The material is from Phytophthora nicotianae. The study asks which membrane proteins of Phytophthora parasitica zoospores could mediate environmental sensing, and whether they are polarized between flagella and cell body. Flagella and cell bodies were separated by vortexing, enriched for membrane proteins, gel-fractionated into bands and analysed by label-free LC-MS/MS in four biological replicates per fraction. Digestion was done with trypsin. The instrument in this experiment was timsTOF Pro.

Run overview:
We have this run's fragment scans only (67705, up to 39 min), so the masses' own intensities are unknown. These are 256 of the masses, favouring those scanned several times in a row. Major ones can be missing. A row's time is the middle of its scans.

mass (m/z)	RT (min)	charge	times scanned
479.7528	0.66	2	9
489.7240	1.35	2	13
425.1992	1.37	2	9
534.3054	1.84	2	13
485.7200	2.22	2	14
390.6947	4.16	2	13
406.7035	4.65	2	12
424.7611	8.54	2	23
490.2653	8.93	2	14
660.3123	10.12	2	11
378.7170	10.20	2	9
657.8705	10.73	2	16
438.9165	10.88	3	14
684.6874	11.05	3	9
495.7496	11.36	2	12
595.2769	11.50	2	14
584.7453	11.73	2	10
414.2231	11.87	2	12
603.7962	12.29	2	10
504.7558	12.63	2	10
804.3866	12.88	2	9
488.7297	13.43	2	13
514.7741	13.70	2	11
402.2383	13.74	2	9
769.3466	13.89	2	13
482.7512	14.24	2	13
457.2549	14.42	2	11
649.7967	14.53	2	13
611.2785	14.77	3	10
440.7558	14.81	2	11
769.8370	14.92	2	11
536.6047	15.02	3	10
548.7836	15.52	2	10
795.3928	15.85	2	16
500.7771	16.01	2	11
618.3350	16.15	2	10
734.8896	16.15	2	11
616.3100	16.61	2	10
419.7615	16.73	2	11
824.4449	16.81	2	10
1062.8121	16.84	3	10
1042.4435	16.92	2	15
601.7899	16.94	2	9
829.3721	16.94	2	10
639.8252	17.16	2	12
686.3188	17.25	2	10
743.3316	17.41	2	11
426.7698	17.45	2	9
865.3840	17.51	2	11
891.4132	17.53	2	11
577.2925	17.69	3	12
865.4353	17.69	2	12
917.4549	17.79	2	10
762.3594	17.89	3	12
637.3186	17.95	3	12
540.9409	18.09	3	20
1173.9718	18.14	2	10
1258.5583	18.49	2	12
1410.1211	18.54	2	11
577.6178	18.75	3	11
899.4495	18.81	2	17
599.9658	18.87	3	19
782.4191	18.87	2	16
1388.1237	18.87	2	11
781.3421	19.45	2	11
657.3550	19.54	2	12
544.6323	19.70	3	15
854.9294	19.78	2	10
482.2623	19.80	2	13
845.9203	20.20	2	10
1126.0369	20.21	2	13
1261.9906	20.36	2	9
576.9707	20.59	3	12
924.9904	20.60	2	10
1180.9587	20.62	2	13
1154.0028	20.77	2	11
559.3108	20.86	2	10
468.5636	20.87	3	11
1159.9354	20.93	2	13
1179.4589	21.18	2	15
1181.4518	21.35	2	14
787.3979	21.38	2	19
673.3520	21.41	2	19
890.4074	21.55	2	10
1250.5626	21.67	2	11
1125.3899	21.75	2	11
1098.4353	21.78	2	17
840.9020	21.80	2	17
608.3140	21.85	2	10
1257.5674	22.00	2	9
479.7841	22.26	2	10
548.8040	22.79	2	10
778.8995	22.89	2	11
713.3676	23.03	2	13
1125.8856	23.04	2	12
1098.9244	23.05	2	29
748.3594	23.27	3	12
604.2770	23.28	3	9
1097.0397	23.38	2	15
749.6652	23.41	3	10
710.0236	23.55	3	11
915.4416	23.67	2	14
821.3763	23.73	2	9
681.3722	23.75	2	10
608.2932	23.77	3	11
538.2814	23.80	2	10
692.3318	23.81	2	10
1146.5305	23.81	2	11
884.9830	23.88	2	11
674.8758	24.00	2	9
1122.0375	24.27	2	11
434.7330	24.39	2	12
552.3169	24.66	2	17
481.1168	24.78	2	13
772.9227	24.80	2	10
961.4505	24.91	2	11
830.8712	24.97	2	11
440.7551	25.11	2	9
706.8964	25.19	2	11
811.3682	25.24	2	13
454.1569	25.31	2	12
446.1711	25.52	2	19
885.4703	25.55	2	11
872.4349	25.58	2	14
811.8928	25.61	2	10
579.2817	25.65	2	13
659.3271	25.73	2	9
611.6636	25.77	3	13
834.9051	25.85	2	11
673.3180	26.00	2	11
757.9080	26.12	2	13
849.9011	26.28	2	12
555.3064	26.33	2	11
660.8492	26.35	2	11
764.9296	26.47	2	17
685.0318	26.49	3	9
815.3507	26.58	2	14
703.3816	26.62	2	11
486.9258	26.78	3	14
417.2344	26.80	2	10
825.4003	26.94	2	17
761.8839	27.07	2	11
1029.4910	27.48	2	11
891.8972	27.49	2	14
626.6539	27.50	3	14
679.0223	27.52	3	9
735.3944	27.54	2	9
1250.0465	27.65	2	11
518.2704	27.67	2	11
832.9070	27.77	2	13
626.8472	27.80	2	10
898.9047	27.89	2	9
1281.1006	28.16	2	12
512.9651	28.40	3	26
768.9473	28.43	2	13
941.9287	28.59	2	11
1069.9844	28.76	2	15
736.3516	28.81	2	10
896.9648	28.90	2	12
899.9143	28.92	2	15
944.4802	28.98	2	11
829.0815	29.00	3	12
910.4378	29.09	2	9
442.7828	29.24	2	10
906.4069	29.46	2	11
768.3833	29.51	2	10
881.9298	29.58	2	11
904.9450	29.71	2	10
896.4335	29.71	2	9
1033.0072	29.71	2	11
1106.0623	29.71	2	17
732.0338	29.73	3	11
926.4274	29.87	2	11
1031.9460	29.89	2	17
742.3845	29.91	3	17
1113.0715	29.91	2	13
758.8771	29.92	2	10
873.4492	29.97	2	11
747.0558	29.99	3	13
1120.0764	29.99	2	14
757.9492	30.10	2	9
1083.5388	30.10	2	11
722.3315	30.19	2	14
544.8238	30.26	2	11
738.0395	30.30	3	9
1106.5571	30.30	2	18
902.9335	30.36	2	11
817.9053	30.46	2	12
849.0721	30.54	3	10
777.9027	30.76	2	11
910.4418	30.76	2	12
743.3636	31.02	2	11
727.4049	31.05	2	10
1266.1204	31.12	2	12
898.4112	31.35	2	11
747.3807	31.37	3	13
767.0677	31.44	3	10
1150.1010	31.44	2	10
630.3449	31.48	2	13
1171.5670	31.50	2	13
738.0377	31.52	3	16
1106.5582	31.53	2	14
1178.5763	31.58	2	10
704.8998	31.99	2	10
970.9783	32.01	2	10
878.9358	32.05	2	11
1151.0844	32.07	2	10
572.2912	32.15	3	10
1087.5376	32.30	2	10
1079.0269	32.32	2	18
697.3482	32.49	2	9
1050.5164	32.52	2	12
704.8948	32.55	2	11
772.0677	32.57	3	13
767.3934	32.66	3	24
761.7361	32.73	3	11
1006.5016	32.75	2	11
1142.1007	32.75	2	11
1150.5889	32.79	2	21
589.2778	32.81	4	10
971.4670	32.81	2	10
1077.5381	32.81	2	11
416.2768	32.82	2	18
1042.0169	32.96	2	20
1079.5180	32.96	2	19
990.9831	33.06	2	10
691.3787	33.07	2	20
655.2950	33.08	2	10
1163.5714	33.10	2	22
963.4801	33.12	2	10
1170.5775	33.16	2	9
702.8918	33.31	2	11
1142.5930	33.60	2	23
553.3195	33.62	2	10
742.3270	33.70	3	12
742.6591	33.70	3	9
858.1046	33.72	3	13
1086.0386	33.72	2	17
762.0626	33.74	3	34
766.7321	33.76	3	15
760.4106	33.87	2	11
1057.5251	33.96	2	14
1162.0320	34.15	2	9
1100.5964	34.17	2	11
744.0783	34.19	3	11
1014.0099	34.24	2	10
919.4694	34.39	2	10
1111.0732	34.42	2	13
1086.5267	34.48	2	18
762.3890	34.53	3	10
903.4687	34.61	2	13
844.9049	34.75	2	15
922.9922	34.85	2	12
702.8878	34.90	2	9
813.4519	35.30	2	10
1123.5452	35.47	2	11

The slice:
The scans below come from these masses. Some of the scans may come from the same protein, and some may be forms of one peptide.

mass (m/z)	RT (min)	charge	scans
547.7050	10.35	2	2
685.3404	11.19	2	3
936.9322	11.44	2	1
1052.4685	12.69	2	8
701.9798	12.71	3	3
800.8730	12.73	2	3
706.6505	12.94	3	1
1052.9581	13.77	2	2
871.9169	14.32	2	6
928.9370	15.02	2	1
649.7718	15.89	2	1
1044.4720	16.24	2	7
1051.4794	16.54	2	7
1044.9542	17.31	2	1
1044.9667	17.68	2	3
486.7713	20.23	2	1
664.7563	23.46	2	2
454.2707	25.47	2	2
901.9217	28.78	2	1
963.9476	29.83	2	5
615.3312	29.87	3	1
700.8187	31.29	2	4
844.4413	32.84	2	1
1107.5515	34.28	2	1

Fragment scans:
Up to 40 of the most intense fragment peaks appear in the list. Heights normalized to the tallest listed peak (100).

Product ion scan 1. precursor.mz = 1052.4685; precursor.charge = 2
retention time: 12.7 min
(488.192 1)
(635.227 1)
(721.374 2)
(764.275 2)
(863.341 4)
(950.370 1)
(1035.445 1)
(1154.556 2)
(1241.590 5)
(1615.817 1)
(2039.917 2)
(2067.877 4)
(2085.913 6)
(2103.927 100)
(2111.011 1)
Interpretation: AC[Carbamidomethyl]NAAM[Oxidation]EVSTGSTSSGSTEIK (confidence 0.90)
Protein: Cortactin-binding protein 2 (AM588_10001853, A0A0W8CQL9)
Fragment matches:
* 721.374 = y7
* 1154.556 = y12
* 1241.590 = y13
* 488.192 = b5
* 635.227 = b6
* 764.275 = b7
* 863.341 = b8
* 950.370 = b9
* 2103.927 = precursor

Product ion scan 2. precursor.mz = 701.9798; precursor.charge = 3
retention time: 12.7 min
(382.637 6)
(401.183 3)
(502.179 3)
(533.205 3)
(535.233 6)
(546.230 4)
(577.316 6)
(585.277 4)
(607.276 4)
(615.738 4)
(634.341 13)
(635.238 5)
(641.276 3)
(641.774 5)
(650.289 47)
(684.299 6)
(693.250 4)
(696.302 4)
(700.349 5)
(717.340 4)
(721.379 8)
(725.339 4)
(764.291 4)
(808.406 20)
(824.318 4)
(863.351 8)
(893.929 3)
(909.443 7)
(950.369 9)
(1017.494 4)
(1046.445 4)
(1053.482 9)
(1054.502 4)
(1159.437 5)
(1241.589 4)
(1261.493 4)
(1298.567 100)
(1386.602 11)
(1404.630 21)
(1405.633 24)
Same neutral mass as scan 1, at another charge and at about the same time. Shared peaks include that scan's b6, b8, b9, y7 and y13.
Interpretation: AC[Carbamidomethyl]NAAM[Oxidation]EVSTGSTSSGSTEIK (confidence 0.90)
Protein: Cortactin-binding protein 2 (AM588_10001853, A0A0W8CQL9)
Fragment matches:
* 577.316 = y5
* 634.341 = y6
* 721.379 = y7
* 808.406 = y8
* 909.443 = y9
* 1241.589 = y13
* 635.238 = b6
* 863.351 = b8
* 950.369 = b9
* 696.302 = precursor-17^3

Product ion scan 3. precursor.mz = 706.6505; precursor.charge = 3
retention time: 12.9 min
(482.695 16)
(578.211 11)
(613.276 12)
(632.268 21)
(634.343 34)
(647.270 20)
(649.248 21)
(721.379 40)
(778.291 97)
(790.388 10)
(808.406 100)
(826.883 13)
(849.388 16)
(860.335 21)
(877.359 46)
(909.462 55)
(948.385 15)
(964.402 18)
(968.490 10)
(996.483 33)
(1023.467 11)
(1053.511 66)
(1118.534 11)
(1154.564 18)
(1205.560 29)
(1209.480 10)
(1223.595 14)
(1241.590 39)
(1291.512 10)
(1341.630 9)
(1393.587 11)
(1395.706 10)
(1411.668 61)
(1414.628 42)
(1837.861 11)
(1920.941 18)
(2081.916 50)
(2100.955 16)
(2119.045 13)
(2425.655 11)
Relative to scan 1, the neutral mass is about 14.01 Da heavier. Recurring here: scan 1's y7, y12 and y13. Shifted by that mass: scan 1's b6 to 649.248, b7 to 778.291, b8 to 877.359.
Interpretation: AC[Propionamide]NAAM[Oxidation]EVSTGSTSSGSTEIK (confidence 0.70); else something else (confidence 0.30)
Protein: Cortactin-binding protein 2 (AM588_10001853, A0A0W8CQL9), if the peptide is right
Fragment matches:
* 634.343 = y6
* 721.379 = y7
* 808.406 = y8
* 909.462 = y9
* 996.483 = y10
* 1053.511 = y11
* 1154.564 = y12
* 1241.590 = y13
* 649.248 = b6
* 778.291 = b7
* 877.359 = b8
* 964.402 = b9
* 1209.480 = b12
* 790.388 = y8-18
* 1223.595 = y13-18
* 860.335 = b8-17

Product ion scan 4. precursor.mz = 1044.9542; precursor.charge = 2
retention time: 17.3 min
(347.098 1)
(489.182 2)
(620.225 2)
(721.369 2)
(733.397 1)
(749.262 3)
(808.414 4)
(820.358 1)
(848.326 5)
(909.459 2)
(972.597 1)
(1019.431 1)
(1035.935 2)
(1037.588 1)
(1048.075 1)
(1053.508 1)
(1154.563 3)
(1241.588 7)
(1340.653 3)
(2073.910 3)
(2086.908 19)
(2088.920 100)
Against scan 2, this peptide measures about 15.02 Da lighter. Recurring here: that scan's y7, y8, y9 and y13. Shifted by that mass: scan 2's b6 to 620.225, b8 to 848.326.
Interpretation: AC[Carbamidomethyl]N[Deamidated]AAMEVSTGSTSSGSTEIK (confidence 0.95)
Protein: Cortactin-binding protein 2 (AM588_10001853, A0A0W8CQL9)
Fragment matches:
* 721.369 = y7
* 808.414 = y8
* 909.459 = y9
* 1053.508 = y11
* 1154.563 = y12
* 1241.588 = y13
* 1340.653 = y14
* 347.098 = b3
* 489.182 = b5
* 620.225 = b6
* 749.262 = b7
* 848.326 = b8
* 1035.935 = precursor-18^2
* 2088.920 = precursor

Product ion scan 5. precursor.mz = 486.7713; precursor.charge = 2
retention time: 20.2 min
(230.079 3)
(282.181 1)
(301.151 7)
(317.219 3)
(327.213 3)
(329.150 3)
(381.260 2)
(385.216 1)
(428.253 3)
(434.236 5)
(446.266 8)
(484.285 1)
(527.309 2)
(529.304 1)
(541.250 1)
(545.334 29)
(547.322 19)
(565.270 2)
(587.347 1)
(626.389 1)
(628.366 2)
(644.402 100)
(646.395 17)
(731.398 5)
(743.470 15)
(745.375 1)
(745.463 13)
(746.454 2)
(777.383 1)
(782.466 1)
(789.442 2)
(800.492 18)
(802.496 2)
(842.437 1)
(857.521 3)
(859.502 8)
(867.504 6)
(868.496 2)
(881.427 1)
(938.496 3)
Interpretation: DGGVVVEGLK (confidence 0.99)
Protein: glucose-6-phosphate 1-epimerase (AM587_10013367, W2KG31)
Fragment matches:
* 317.219 = y3
* 446.266 = y4
* 545.334 = y5
* 644.402 = y6
* 743.470 = y7
* 800.492 = y8
* 857.521 = y9
* 230.079 = b3
* 329.150 = b4
* 428.253 = y4-18
* 626.389 = y6-18
* 301.151 = a4
Further peaks fit a co-eluting peptide: LNVVLSATR (2+), giving y4 434.236, y5 547.322, y6 646.395, y7 745.463, y8 859.502

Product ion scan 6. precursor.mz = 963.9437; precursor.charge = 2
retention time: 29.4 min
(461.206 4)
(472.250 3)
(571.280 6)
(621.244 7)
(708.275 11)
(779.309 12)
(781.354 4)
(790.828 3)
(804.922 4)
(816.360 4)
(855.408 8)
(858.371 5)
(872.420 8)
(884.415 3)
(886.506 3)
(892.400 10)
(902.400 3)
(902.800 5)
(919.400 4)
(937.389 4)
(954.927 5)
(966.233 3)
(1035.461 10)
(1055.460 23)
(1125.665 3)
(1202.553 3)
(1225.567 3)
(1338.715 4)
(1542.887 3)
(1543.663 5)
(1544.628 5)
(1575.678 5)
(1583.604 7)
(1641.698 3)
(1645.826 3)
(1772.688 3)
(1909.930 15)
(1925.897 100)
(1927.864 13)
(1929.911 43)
Interpretation: DVAVSDDGLYLASC[Carbamidomethyl]GNDR (confidence 0.90)
Protein: Lissencephaly-1 homolog (L917_05284, W2LIX4)
Fragment matches:
* 461.206 = y4
* 621.244 = y5
* 708.275 = y6
* 779.309 = y7
* 892.400 = y8
* 1055.460 = y9
* 1225.567 = y11
* 1641.698 = y15
* 1035.461 = b10
* 954.927 = precursor-18^2

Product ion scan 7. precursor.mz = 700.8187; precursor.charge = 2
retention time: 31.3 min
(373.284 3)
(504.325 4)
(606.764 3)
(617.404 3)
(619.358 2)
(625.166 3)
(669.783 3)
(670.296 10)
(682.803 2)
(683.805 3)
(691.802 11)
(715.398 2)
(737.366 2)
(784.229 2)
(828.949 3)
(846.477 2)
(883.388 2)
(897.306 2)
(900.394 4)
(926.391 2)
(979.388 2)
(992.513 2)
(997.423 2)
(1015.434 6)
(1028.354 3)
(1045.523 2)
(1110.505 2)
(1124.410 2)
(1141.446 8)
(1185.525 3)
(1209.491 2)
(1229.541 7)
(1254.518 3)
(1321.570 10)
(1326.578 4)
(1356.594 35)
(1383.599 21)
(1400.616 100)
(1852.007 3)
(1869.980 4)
Interpretation: none found

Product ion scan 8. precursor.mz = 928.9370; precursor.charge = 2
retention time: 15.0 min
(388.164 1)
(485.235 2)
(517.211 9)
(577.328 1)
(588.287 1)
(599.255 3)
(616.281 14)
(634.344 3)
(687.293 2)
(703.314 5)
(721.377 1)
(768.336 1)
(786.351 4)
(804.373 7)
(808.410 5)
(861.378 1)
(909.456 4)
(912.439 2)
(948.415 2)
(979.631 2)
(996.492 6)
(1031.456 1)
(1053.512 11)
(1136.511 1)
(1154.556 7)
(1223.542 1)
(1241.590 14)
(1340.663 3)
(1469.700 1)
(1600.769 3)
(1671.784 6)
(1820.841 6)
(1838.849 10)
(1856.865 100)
Against scan 4, the neutral mass is about 232.03 Da lighter. Recurring here: that scan's y7, y8, y9, y11, y12, y13 and y14. Shifted by that mass: scan 4's b8 to 616.281 (b6 here).
Interpretation: NAAMEVSTGSTSSGSTEIK (confidence 0.99)
Protein: Cortactin-binding protein 2 (AM588_10001853, A0A0W8CQL9)
Fragment matches:
* 577.328 = y5
* 634.344 = y6
* 721.377 = y7
* 808.410 = y8
* 909.456 = y9
* 996.492 = y10
* 1053.512 = y11
* 1154.556 = y12
* 1241.590 = y13
* 1340.663 = y14
* 1469.700 = y15
* 1600.769 = y16
* 1671.784 = y17
* 388.164 = b4
* 517.211 = b5
* 616.281 = b6
* 703.314 = b7
* 861.378 = b9
* 948.415 = b10
* 1136.511 = b12
* 1223.542 = b13
* 599.255 = b6-17
* 786.351 = b8-18
* 1031.456 = b11-18
* 588.287 = a6
* 1856.865 = precursor

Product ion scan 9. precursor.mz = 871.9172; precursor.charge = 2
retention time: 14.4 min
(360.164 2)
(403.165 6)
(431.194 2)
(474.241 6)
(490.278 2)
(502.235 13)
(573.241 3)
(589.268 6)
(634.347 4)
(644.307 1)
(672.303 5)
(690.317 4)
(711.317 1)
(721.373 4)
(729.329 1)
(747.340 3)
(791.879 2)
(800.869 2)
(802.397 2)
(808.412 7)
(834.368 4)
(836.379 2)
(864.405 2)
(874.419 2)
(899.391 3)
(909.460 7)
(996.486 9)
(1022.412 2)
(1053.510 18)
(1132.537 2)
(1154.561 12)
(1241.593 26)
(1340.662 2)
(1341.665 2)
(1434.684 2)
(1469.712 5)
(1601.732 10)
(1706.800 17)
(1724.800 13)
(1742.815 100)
Against scan 8, the neutral mass is about 114.04 Da lighter. Recurring here: scan 8's y8, y9, y10, y11, y12, y13, y14 and y15. Moved by the same mass: that scan's b5 to 403.165 (b4 here), b6 to 502.235 (b5 here), b7 to 589.268 (b6 here), b9 to 747.340 (b8 here), b10 to 834.368 (b9 here).
Interpretation: AAMEVSTGSTSSGSTEIK (confidence 0.99)
Protein: Cortactin-binding protein 2 (AM588_10001853, A0A0W8CQL9)
Fragment matches:
* 634.347 = y6
* 721.373 = y7
* 808.412 = y8
* 909.460 = y9
* 996.486 = y10
* 1053.510 = y11
* 1154.561 = y12
* 1241.593 = y13
* 1340.662 = y14
* 1469.712 = y15
* 800.869 = y16^2
* 836.379 = y17^2
* 403.165 = b4
* 502.235 = b5
* 589.268 = b6
* 690.317 = b7
* 747.340 = b8
* 834.368 = b9
* 791.879 = y16-18^2
* 672.303 = b7-18
* 729.329 = b8-18
* 474.241 = a5
* 1742.815 = precursor
* 1341.665 = y14+i

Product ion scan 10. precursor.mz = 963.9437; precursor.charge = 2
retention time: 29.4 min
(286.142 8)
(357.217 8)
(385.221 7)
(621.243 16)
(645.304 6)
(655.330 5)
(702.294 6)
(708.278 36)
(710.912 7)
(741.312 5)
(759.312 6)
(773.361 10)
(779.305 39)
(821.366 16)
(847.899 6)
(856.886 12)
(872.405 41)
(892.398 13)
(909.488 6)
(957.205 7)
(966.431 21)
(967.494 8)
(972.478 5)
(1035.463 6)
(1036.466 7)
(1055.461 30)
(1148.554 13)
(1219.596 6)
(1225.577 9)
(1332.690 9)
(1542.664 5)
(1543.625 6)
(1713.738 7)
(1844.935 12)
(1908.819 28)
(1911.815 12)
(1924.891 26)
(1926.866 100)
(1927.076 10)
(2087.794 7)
Same precursor as scan 6 and at about the same time. Recurring here: that scan's b10, y5, y6, y7, y8, y9 and y11.
Interpretation: DVAVSDDGLYLASC[Carbamidomethyl]GNDR (confidence 0.90)
Protein: Lissencephaly-1 homolog (L917_05284, W2LIX4)
Fragment matches:
* 621.243 = y5
* 708.278 = y6
* 779.305 = y7
* 892.398 = y8
* 1055.461 = y9
* 1225.577 = y11
* 1542.664 = y14
* 821.366 = y15^2
* 856.886 = y16^2
* 286.142 = b3
* 702.294 = b7
* 759.312 = b8
* 872.405 = b9
* 1035.463 = b10
* 1148.554 = b11
* 1219.596 = b12
* 741.312 = b8-18
* 1926.866 = precursor
* 357.217 = int VAVS
* 1036.466 = b10+i

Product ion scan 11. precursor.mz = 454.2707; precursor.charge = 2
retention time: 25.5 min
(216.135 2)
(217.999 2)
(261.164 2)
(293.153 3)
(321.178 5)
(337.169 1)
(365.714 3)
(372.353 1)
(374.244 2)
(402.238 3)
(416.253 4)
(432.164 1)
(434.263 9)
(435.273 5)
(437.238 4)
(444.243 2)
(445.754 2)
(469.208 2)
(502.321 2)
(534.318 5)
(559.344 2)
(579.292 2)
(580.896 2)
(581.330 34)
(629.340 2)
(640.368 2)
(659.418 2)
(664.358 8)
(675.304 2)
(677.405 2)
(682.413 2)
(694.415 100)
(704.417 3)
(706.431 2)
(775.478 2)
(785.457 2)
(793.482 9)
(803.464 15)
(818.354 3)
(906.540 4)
Interpretation: NVLFLSSK (confidence 0.99)
Protein: glucose-6-phosphate 1-epimerase (AM587_10013367, W2KG31)
Fragment matches:
* 321.178 = y3
* 434.263 = y4
* 581.330 = y5
* 694.415 = y6
* 793.482 = y7
* 216.135 = y2-18
* 416.253 = y4-18
* 775.478 = y7-18
* 445.754 = precursor-17^2
* 374.244 = int LFL

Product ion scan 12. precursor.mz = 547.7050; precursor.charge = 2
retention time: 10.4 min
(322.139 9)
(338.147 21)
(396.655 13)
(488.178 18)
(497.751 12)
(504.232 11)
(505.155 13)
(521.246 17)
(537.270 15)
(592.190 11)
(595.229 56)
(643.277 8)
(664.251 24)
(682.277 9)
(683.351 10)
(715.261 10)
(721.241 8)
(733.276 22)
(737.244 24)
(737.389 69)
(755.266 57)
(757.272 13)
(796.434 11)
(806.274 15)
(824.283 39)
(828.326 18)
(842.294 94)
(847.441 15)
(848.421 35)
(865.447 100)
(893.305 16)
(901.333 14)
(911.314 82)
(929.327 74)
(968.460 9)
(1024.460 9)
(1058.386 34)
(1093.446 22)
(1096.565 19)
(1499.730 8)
Interpretation: EHAPC[Carbamidomethyl]C[Carbamidomethyl]SSF (confidence 0.99)
Protein: Cortactin-binding protein 2 (AM588_10001853, A0A0W8CQL9)
Fragment matches:
* 757.272 = y6
* 338.147 = b3
* 595.229 = b5
* 755.266 = b6
* 842.294 = b7
* 929.327 = b8
* 322.139 = y3-18
* 737.244 = b6-18
* 824.283 = b7-18
* 911.314 = b8-18
* 901.333 = a8
* 505.155 = int PC[Carbamidomethyl]C[Carbamidomethyl]S
* 592.190 = int PC[Carbamidomethyl]C[Carbamidomethyl]SS

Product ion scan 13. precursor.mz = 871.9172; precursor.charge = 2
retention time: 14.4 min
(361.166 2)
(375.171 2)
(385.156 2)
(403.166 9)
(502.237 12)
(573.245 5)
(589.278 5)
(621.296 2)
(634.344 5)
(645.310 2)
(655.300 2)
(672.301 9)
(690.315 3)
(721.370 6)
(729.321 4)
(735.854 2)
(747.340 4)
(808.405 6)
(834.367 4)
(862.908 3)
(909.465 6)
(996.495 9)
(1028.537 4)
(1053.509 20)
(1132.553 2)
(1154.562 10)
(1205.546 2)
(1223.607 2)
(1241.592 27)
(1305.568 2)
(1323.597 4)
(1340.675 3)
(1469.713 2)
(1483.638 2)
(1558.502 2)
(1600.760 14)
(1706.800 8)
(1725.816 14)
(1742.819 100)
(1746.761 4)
Same precursor as scan 9 and at about the same time. Recurring here: scan 9's y8, y9, y10, y11, y12, y13, y14 and y15.
Interpretation: AAMEVSTGSTSSGSTEIK (confidence 0.99)
Protein: Cortactin-binding protein 2 (AM588_10001853, A0A0W8CQL9)
Fragment matches:
* 634.344 = y6
* 721.370 = y7
* 808.405 = y8
* 909.465 = y9
* 996.495 = y10
* 1053.509 = y11
* 1154.562 = y12
* 1241.592 = y13
* 621.296 = y13^2
* 1340.675 = y14
* 1469.713 = y15
* 1600.760 = y16
* 403.166 = b4
* 502.237 = b5
* 589.278 = b6
* 690.315 = b7
* 747.340 = b8
* 834.367 = b9
* 1483.638 = b16
* 1223.607 = y13-18
* 385.156 = b4-18
* 672.301 = b7-18
* 729.321 = b8-18
* 375.171 = a4
* 862.908 = precursor-18^2
* 1742.819 = precursor

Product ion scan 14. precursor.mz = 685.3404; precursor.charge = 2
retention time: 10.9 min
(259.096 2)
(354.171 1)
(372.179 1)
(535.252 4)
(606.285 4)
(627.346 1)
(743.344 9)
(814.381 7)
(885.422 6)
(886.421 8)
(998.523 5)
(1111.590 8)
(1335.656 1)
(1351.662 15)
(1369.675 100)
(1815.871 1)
Interpretation: EELLAAHAASSDR (confidence 0.99)
Protein: COP9 signalosome complex subunit 8 (AM587_10013181, A0A0W8C4S5)
Fragment matches:
* 535.252 = y5
* 606.285 = y6
* 743.344 = y7
* 814.381 = y8
* 885.422 = y9
* 998.523 = y10
* 1111.590 = y11
* 259.096 = b2
* 372.179 = b3
* 627.346 = b6
* 354.171 = b3-18
* 1369.675 = precursor

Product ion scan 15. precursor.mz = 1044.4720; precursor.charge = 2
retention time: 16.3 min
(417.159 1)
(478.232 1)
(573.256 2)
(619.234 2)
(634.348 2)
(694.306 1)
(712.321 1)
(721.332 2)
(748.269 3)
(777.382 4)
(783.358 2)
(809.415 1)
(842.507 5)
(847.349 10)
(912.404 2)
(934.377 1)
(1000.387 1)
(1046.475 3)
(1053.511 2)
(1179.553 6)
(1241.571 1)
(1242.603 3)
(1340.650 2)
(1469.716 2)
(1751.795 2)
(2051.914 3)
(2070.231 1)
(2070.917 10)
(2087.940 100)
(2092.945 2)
Against scan 4, the neutral mass is about 0.96 Da lighter. Recurring here: that scan's y11, y13 and y14. Moved by the same mass: scan 4's b8 to 847.349.
Interpretation: AC[Carbamidomethyl]NAAMEVSTGSTSSGSTEIK (confidence 0.90)
Protein: Cortactin-binding protein 2 (AM588_10001853, A0A0W8CQL9)
Fragment matches:
* 634.348 = y6
* 1053.511 = y11
* 1241.571 = y13
* 1340.650 = y14
* 1469.716 = y15
* 417.159 = b4
* 619.234 = b6
* 748.269 = b7
* 847.349 = b8
* 934.377 = b9
* 2087.940 = precursor

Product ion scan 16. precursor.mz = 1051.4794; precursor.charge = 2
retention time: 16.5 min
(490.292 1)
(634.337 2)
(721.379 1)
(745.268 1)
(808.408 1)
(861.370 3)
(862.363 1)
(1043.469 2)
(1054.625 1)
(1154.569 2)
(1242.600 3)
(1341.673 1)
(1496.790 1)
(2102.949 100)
Interpretation: AC[Propionamide]NAAMEVSTGSTSSGSTEIK (confidence 0.35); else something else (confidence 0.65)
Protein: Cortactin-binding protein 2 (AM588_10001853, A0A0W8CQL9), if the peptide is right
Fragment matches:
* 490.292 = y4
* 634.337 = y6
* 721.379 = y7
* 808.408 = y8
* 1154.569 = y12
* 861.370 = b8
* 745.268 = b7-17

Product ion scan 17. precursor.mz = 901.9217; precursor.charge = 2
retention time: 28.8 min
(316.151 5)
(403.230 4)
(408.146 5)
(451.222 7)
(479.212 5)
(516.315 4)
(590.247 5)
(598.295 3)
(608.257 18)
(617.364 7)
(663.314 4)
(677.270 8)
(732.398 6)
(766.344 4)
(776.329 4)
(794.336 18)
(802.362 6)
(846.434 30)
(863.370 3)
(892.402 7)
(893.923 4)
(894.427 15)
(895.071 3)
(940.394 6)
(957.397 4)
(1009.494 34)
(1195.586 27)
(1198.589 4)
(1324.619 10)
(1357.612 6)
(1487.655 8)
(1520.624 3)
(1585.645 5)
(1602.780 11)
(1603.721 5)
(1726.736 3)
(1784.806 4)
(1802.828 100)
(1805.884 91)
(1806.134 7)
Interpretation: TVDYEWYNDTLQQK (confidence 0.99)
Protein: Cortactin-binding protein 2 (AM588_10001853, A0A0W8CQL9)
Fragment matches:
* 403.230 = y3
* 516.315 = y4
* 617.364 = y5
* 732.398 = y6
* 846.434 = y7
* 1009.494 = y8
* 1195.586 = y9
* 598.295 = y9^2
* 1324.619 = y10
* 316.151 = b3
* 479.212 = b4
* 608.257 = b5
* 794.336 = b6
* 957.397 = b7
* 590.247 = b5-18
* 776.329 = b6-18
* 451.222 = a4
* 766.344 = a6
* 1802.828 = precursor

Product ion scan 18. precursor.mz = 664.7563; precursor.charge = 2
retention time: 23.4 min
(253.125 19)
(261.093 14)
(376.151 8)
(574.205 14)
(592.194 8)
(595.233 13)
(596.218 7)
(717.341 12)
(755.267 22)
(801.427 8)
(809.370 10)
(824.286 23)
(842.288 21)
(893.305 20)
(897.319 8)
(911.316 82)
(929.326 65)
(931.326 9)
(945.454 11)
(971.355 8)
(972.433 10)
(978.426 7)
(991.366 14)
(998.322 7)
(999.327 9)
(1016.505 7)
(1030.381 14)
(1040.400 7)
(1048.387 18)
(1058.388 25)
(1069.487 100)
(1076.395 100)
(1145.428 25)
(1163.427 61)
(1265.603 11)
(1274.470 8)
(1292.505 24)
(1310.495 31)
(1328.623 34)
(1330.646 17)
Against scan 12, this peptide measures about 234.10 Da heavier. Recurring here: that scan's b5, b6, b7 and b8. Moved by the same mass: that scan's y6 to 991.366 (y8 here).
Interpretation: EHAPC[Carbamidomethyl]C[Carbamidomethyl]SSFSF (confidence 0.99)
Protein: Cortactin-binding protein 2 (AM588_10001853, A0A0W8CQL9)
Fragment matches:
* 991.366 = y8
* 595.233 = b5
* 755.267 = b6
* 842.288 = b7
* 929.326 = b8
* 1076.395 = b9
* 1163.427 = b10
* 824.286 = b7-18
* 911.316 = b8-18
* 1058.388 = b9-18

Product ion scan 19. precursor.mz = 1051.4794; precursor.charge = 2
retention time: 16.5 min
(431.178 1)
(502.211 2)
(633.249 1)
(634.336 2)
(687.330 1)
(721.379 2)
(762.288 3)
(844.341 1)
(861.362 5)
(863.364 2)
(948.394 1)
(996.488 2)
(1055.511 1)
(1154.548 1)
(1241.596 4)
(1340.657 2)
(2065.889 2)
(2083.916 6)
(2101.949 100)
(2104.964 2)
Interpretation: AC[Propionamide]NAAMEVSTGSTSSGSTEIK (confidence 0.35); else something else (confidence 0.65)
Protein: Cortactin-binding protein 2 (AM588_10001853, A0A0W8CQL9), if the peptide is right
Fragment matches:
* 634.336 = y6
* 721.379 = y7
* 996.488 = y10
* 1154.548 = y12
* 1241.596 = y13
* 1340.657 = y14
* 431.178 = b4
* 502.211 = b5
* 633.249 = b6
* 762.288 = b7
* 861.362 = b8
* 948.394 = b9
* 844.341 = b8-17
* 2101.949 = precursor

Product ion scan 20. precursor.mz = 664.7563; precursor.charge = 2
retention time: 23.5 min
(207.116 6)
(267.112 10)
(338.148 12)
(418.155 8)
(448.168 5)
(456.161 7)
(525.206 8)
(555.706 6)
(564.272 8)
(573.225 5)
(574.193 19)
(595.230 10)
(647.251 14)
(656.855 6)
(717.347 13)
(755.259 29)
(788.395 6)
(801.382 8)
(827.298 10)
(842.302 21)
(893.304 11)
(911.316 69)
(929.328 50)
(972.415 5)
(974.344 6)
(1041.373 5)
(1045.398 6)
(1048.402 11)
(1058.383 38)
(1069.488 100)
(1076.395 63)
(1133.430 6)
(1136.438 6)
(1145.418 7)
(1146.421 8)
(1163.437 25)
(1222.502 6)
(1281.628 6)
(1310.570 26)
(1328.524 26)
Same precursor as scan 18 and at about the same time. The peaks in common include that scan's b5, b6, b7, b8, b9 and b10.
Interpretation: EHAPC[Carbamidomethyl]C[Carbamidomethyl]SSFSF (confidence 0.99)
Protein: Cortactin-binding protein 2 (AM588_10001853, A0A0W8CQL9)
Fragment matches:
* 267.112 = b2
* 338.148 = b3
* 595.230 = b5
* 755.259 = b6
* 842.302 = b7
* 929.328 = b8
* 1076.395 = b9
* 1163.437 = b10
* 911.316 = b8-18
* 456.161 = b8-18^2
* 1058.383 = b9-18
* 1145.418 = b10-18
* 573.225 = b10-18^2
* 1048.402 = a9
* 1146.421 = b10-18+i

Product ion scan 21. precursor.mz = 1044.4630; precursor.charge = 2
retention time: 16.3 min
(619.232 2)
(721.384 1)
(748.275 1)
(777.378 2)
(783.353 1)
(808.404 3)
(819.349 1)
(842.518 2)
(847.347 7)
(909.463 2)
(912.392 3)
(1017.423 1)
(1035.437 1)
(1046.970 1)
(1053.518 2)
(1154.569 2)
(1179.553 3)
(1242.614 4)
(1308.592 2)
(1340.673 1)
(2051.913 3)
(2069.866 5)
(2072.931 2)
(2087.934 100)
Same precursor as scan 15 and at about the same time. The peaks in common include that scan's b6, b7, b8, y11 and y14.
Interpretation: AC[Carbamidomethyl]NAAMEVSTGSTSSGSTEIK (confidence 0.90)
Protein: Cortactin-binding protein 2 (AM588_10001853, A0A0W8CQL9)
Fragment matches:
* 721.384 = y7
* 808.404 = y8
* 909.463 = y9
* 1053.518 = y11
* 1154.569 = y12
* 1340.673 = y14
* 619.232 = b6
* 748.275 = b7
* 847.347 = b8
* 1035.437 = b10
* 1017.423 = b10-18
* 2087.934 = precursor

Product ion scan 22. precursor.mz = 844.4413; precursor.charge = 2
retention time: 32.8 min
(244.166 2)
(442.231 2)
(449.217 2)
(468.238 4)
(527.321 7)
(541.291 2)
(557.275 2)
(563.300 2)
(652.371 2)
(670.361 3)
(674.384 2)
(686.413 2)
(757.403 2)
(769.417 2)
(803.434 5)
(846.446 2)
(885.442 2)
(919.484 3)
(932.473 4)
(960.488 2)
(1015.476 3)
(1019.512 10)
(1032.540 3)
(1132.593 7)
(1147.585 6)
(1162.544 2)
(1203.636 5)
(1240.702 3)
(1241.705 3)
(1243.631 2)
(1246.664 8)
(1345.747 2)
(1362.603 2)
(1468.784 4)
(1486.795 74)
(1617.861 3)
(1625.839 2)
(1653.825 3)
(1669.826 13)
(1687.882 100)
Interpretation: GPSTVVDLDQLDTLSK (confidence 0.90)
Protein: COP9 signalosome complex subunit 8 (AM587_10013181, A0A0W8C4S5)
Fragment matches:
* 563.300 = y5
* 919.484 = y8
* 1032.540 = y9
* 1147.585 = y10
* 1246.664 = y11
* 1345.747 = y12
* 442.231 = b5
* 541.291 = b6
* 769.417 = b8
* 1687.882 = precursor

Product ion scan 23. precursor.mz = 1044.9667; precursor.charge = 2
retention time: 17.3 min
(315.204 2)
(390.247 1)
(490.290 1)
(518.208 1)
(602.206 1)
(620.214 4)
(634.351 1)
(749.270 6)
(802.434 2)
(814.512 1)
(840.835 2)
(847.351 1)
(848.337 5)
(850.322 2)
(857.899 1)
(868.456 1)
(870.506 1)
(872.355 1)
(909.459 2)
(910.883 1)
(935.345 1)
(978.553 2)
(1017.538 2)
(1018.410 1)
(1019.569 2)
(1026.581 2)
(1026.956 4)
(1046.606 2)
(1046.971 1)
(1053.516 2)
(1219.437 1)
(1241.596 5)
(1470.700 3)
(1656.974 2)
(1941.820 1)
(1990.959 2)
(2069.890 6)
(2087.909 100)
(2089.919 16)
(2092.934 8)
The same precursor as scan 4 and at about the same time. The peaks in common include that scan's b6, b7, b8, y9, y11 and y13.
Interpretation: AC[Carbamidomethyl]N[Deamidated]AAMEVSTGSTSSGSTEIK (confidence 0.80); else something else (confidence 0.20)
Protein: Cortactin-binding protein 2 (AM588_10001853, A0A0W8CQL9), if the peptide is right
Fragment matches:
* 490.290 = y4
* 634.351 = y6
* 909.459 = y9
* 1053.516 = y11
* 1241.596 = y13
* 620.214 = b6
* 749.270 = b7
* 848.337 = b8
* 602.206 = b6-18
* 1018.410 = b10-18

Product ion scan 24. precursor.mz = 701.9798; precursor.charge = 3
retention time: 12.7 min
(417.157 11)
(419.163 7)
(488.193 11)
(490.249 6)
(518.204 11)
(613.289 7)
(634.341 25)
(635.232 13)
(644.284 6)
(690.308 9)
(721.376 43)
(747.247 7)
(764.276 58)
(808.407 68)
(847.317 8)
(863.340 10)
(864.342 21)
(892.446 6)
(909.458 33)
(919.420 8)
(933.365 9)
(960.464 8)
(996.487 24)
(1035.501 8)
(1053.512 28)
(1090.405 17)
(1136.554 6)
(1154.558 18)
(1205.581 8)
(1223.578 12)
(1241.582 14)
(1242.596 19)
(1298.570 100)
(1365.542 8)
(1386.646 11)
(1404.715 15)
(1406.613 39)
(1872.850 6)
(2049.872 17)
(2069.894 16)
The same precursor as scan 2 and at about the same time. Shared peaks include scan 2's b6, b8, y6, y7, y8, y9 and y13.
Interpretation: AC[Carbamidomethyl]NAAM[Oxidation]EVSTGSTSSGSTEIK (confidence 0.99)
Protein: Cortactin-binding protein 2 (AM588_10001853, A0A0W8CQL9)
Fragment matches:
* 634.341 = y6
* 721.376 = y7
* 808.407 = y8
* 909.458 = y9
* 996.487 = y10
* 1053.512 = y11
* 1154.558 = y12
* 1241.582 = y13
* 1872.850 = y19
* 417.157 = b4
* 488.193 = b5
* 635.232 = b6
* 764.276 = b7
* 863.340 = b8
* 1035.501 = y11-18
* 1136.554 = y12-18
* 1223.578 = y13-18
* 747.247 = b7-17
* 1365.542 = b14-18
* 419.163 = int AAM[Oxidation]E
* 1242.596 = y13+i

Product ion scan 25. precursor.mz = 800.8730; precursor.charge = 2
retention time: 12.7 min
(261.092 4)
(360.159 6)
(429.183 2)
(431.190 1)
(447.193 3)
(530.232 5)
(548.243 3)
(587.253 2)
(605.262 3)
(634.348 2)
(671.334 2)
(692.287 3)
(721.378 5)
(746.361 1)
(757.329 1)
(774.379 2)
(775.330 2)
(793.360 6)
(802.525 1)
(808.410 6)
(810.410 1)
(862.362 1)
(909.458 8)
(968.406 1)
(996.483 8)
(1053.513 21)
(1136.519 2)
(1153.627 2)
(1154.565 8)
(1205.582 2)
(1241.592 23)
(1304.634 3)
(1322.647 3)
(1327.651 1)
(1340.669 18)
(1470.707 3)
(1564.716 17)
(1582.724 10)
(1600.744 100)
Compared with scan 9, the neutral mass is about 142.09 Da lighter. The peaks in common include that scan's y7, y8, y9, y10, y11, y12, y13 and y14. Shifted by that mass: that scan's b8 to 605.262 (b6 here).
Interpretation: MEVSTGSTSSGSTEIK (confidence 0.99)
Protein: Cortactin-binding protein 2 (AM588_10001853, A0A0W8CQL9)
Fragment matches:
* 634.348 = y6
* 721.378 = y7
* 808.410 = y8
* 909.458 = y9
* 996.483 = y10
* 1053.513 = y11
* 1154.565 = y12
* 1241.592 = y13
* 1340.669 = y14
* 261.092 = b2
* 360.159 = b3
* 447.193 = b4
* 548.243 = b5
* 605.262 = b6
* 1322.647 = y14-18
* 429.183 = b4-18
* 530.232 = b5-18
* 587.253 = b6-18
* 775.330 = b8-18
* 862.362 = b9-18
* 1600.744 = precursor

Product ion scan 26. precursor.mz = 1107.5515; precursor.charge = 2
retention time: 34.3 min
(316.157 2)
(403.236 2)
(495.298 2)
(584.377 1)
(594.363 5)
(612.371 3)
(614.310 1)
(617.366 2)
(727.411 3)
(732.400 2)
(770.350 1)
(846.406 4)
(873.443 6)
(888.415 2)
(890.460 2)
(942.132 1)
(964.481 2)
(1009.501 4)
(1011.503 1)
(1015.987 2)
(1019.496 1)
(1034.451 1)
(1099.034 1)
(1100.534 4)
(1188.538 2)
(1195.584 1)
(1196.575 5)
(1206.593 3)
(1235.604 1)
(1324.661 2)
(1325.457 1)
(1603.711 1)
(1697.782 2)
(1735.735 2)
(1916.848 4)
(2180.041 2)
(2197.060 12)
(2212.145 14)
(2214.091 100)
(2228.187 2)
Compared with scan 17, this peptide measures about 411.26 Da heavier. The peaks in common include that scan's y3, y5, y6, y8 and y9. Moved by the same mass: scan 17's b3 to 727.411 (b7 here), b4 to 890.460 (b8 here), b5 to 1019.496 (b9 here).
Interpretation: AILNTVDYEWYNDTLQQK (confidence 0.99)
Protein: Cortactin-binding protein 2 (AM588_10001853, A0A0W8CQL9)
Fragment matches:
* 403.236 = y3
* 617.366 = y5
* 732.400 = y6
* 1009.501 = y8
* 1195.584 = y9
* 1916.848 = y15
* 612.371 = b6
* 727.411 = b7
* 890.460 = b8
* 1019.496 = b9
* 495.298 = b5-18
* 594.363 = b6-18
* 873.443 = b8-17
* 1188.538 = b10-17
* 584.377 = a6
* 1099.034 = precursor-17^2
* 2214.091 = precursor

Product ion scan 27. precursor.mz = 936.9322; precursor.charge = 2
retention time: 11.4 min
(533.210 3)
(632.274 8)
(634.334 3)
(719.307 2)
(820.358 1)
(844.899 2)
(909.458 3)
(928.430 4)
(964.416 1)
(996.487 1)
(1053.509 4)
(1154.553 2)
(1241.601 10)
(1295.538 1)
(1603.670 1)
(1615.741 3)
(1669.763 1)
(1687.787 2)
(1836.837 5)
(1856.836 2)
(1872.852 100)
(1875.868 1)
Against scan 8, this peptide measures about 15.99 Da heavier. Shared peaks include that scan's y6, y9, y10, y11, y12 and y13. Moved by the same mass: that scan's b5 to 533.210, b6 to 632.274, b7 to 719.307, b10 to 964.416, y17 to 1687.787.
Interpretation: NAAM[Oxidation]EVSTGSTSSGSTEIK (confidence 0.90)
Protein: Cortactin-binding protein 2 (AM588_10001853, A0A0W8CQL9)
Fragment matches:
* 634.334 = y6
* 909.458 = y9
* 996.487 = y10
* 1053.509 = y11
* 1154.553 = y12
* 1241.601 = y13
* 1687.787 = y17
* 533.210 = b5
* 632.274 = b6
* 719.307 = b7
* 820.358 = b8
* 964.416 = b10
* 1669.763 = y17-18
* 928.430 = precursor-17^2
* 1872.852 = precursor

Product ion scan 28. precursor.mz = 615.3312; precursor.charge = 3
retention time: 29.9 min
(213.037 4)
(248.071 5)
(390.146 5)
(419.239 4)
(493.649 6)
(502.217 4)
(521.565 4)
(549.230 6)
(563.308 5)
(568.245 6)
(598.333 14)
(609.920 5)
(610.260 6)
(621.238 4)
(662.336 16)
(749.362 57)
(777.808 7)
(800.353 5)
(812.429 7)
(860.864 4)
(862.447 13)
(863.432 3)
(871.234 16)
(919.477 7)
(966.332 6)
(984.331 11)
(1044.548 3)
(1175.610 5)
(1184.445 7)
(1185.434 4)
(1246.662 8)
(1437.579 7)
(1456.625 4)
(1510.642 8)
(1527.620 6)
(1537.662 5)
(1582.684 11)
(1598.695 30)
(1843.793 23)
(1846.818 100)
Relative to scan 22, the neutral mass is about 156.10 Da heavier. Recurring here: that scan's y5, y8 and y11. Shifted by that mass: that scan's b5 to 598.333 (b6 here).
Interpretation: RGPSTVVDLDQLDTLSK (confidence 0.85); else something else (confidence 0.15)
Protein: COP9 signalosome complex subunit 8 (AM587_10013181, A0A0W8C4S5)
Fragment matches:
* 563.308 = y5
* 919.477 = y8
* 1246.662 = y11
* 598.333 = b6
* 812.429 = b8

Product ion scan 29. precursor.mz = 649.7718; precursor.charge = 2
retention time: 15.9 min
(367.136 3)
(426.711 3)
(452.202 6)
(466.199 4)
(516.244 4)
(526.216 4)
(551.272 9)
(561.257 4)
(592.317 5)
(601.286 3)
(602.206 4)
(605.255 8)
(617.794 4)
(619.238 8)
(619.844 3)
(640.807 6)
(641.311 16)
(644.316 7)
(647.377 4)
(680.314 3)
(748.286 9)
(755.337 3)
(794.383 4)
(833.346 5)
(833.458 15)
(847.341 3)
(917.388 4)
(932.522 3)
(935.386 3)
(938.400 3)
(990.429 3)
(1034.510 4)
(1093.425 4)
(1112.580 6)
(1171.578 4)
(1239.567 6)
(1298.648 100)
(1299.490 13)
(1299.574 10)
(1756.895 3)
Against scan 15, this peptide measures about 789.40 Da lighter. Recurring here: scan 15's b6 and b7. Shifted by that mass: scan 15's y15 to 680.314 (y7 here).
Interpretation: AC[Carbamidomethyl]NAAMEVSTGST (confidence 0.85); else something else (confidence 0.15)
Protein: Cortactin-binding protein 2 (AM588_10001853, A0A0W8CQL9)
Fragment matches:
* 452.202 = y5
* 551.272 = y6
* 680.314 = y7
* 619.238 = b6
* 748.286 = b7
* 602.206 = b6-17

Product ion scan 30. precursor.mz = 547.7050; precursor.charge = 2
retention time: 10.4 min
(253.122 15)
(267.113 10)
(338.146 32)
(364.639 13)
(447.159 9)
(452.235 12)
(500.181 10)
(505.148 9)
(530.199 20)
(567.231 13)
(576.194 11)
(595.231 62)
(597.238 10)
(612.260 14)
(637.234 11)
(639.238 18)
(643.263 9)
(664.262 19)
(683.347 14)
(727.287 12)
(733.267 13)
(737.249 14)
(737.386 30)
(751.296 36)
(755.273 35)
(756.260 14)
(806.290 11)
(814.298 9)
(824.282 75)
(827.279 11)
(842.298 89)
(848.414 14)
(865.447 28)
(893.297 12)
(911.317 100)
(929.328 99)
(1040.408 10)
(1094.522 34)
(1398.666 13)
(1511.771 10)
Same precursor as scan 12 and at about the same time. The peaks in common include scan 12's b3, b5, b6, b7 and b8.
Interpretation: EHAPC[Carbamidomethyl]C[Carbamidomethyl]SSF (confidence 0.99)
Protein: Cortactin-binding protein 2 (AM588_10001853, A0A0W8CQL9)
Fragment matches:
* 253.122 = y2
* 500.181 = y4
* 267.113 = b2
* 338.146 = b3
* 595.231 = b5
* 755.273 = b6
* 842.298 = b7
* 929.328 = b8
* 737.249 = b6-18
* 824.282 = b7-18
* 911.317 = b8-18
* 814.298 = a7

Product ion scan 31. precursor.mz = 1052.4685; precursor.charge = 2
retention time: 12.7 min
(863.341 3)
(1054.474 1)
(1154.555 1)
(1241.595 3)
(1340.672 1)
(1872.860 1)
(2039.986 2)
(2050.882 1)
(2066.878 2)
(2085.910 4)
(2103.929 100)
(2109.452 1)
Same precursor as scan 1 and at about the same time. Shared peaks include scan 1's b8, y12 and y13.
Interpretation: AC[Carbamidomethyl]NAAM[Oxidation]EVSTGSTSSGSTEIK (confidence 0.60); else something else (confidence 0.40)
Protein: Cortactin-binding protein 2 (AM588_10001853, A0A0W8CQL9), if the peptide is right
Fragment matches:
* 1154.555 = y12
* 1241.595 = y13
* 1340.672 = y14
* 1872.860 = y19
* 863.341 = b8
* 2103.929 = precursor

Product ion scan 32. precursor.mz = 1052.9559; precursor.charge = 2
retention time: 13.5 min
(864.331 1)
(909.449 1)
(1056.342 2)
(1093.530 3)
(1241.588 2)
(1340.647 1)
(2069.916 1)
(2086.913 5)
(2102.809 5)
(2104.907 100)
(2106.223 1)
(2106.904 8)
Compared with scan 2, this peptide measures about 0.98 Da heavier. The peaks in common include scan 2's y9 and y13. Shifted by that mass: that scan's b8 to 864.331.
Interpretation: AC[Carbamidomethyl]N[Deamidated]AAM[Oxidation]EVSTGSTSSGSTEIK (confidence 0.55); else something else (confidence 0.45)
Protein: Cortactin-binding protein 2 (AM588_10001853, A0A0W8CQL9), if the peptide is right
Fragment matches:
* 909.449 = y9
* 1241.588 = y13
* 1340.647 = y14
* 864.331 = b8
* 2104.907 = precursor

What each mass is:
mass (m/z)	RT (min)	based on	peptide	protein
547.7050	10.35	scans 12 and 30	EHAPC[Carbamidomethyl]C[Carbamidomethyl]SSF	Cortactin-binding protein 2 (A0A0W8CQL9)
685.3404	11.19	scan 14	EELLAAHAASSDR	COP9 signalosome complex subunit 8 (A0A0W8C4S5)
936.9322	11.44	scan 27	NAAM[Oxidation]EVSTGSTSSGSTEIK	Cortactin-binding protein 2 (A0A0W8CQL9)
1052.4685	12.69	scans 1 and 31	AC[Carbamidomethyl]NAAM[Oxidation]EVSTGSTSSGSTEIK	Cortactin-binding protein 2 (A0A0W8CQL9)
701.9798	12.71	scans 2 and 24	AC[Carbamidomethyl]NAAM[Oxidation]EVSTGSTSSGSTEIK	Cortactin-binding protein 2 (A0A0W8CQL9)
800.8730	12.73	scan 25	MEVSTGSTSSGSTEIK	Cortactin-binding protein 2 (A0A0W8CQL9)
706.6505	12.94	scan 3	AC[Propionamide]NAAM[Oxidation]EVSTGSTSSGSTEIK (uncertain)	Cortactin-binding protein 2 (A0A0W8CQL9), if the peptide is right
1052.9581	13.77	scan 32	AC[Carbamidomethyl]N[Deamidated]AAM[Oxidation]EVSTGSTSSGSTEIK (uncertain)	Cortactin-binding protein 2 (A0A0W8CQL9), if the peptide is right
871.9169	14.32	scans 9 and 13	AAMEVSTGSTSSGSTEIK	Cortactin-binding protein 2 (A0A0W8CQL9)
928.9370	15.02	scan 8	NAAMEVSTGSTSSGSTEIK	Cortactin-binding protein 2 (A0A0W8CQL9)
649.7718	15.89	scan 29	AC[Carbamidomethyl]NAAMEVSTGST	Cortactin-binding protein 2 (A0A0W8CQL9)
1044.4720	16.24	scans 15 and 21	AC[Carbamidomethyl]NAAMEVSTGSTSSGSTEIK	Cortactin-binding protein 2 (A0A0W8CQL9)
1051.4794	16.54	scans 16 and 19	AC[Propionamide]NAAMEVSTGSTSSGSTEIK (only a guess)	Cortactin-binding protein 2 (A0A0W8CQL9), if the peptide is right
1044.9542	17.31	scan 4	AC[Carbamidomethyl]N[Deamidated]AAMEVSTGSTSSGSTEIK	Cortactin-binding protein 2 (A0A0W8CQL9)
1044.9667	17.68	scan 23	AC[Carbamidomethyl]N[Deamidated]AAMEVSTGSTSSGSTEIK (uncertain)	Cortactin-binding protein 2 (A0A0W8CQL9), if the peptide is right
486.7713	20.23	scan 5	DGGVVVEGLK	glucose-6-phosphate 1-epimerase (W2KG31)
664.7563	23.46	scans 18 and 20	EHAPC[Carbamidomethyl]C[Carbamidomethyl]SSFSF	Cortactin-binding protein 2 (A0A0W8CQL9)
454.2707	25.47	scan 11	NVLFLSSK	glucose-6-phosphate 1-epimerase (W2KG31)
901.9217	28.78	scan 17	TVDYEWYNDTLQQK	Cortactin-binding protein 2 (A0A0W8CQL9)
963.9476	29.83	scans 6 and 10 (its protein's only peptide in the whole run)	DVAVSDDGLYLASC[Carbamidomethyl]GNDR	Lissencephaly-1 homolog (W2LIX4) (rests on one peptide)
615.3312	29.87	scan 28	RGPSTVVDLDQLDTLSK	COP9 signalosome complex subunit 8 (A0A0W8C4S5)
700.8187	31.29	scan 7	unlabelled	-
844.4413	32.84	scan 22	GPSTVVDLDQLDTLSK	COP9 signalosome complex subunit 8 (A0A0W8C4S5)
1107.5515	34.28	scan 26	AILNTVDYEWYNDTLQQK	Cortactin-binding protein 2 (A0A0W8CQL9)

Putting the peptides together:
- Scans 1, 2, 4, 8, 9, 12, 13, 15, 17, 18, 20, 21, 24, 25, 26, 27, 29 and 30: 9 peptides of Cortactin-binding protein 2 (AM588_10001853, A0A0W8CQL9). These scans cover residues 585-634 of its 782 residues. Scans 3, 16, 19, 23, 31 and 32 may belong here too.
- Scans 5 and 11: 2 peptides of glucose-6-phosphate 1-epimerase (AM587_10013367, W2KG31). These scans cover residues 40-47 and 164-173 of its 300 residues.
- Scans 14, 22 and 28: 3 peptides of COP9 signalosome complex subunit 8 (AM587_10013181, A0A0W8C4S5). These scans cover residues 13-25 and 185-201 of its 603 residues.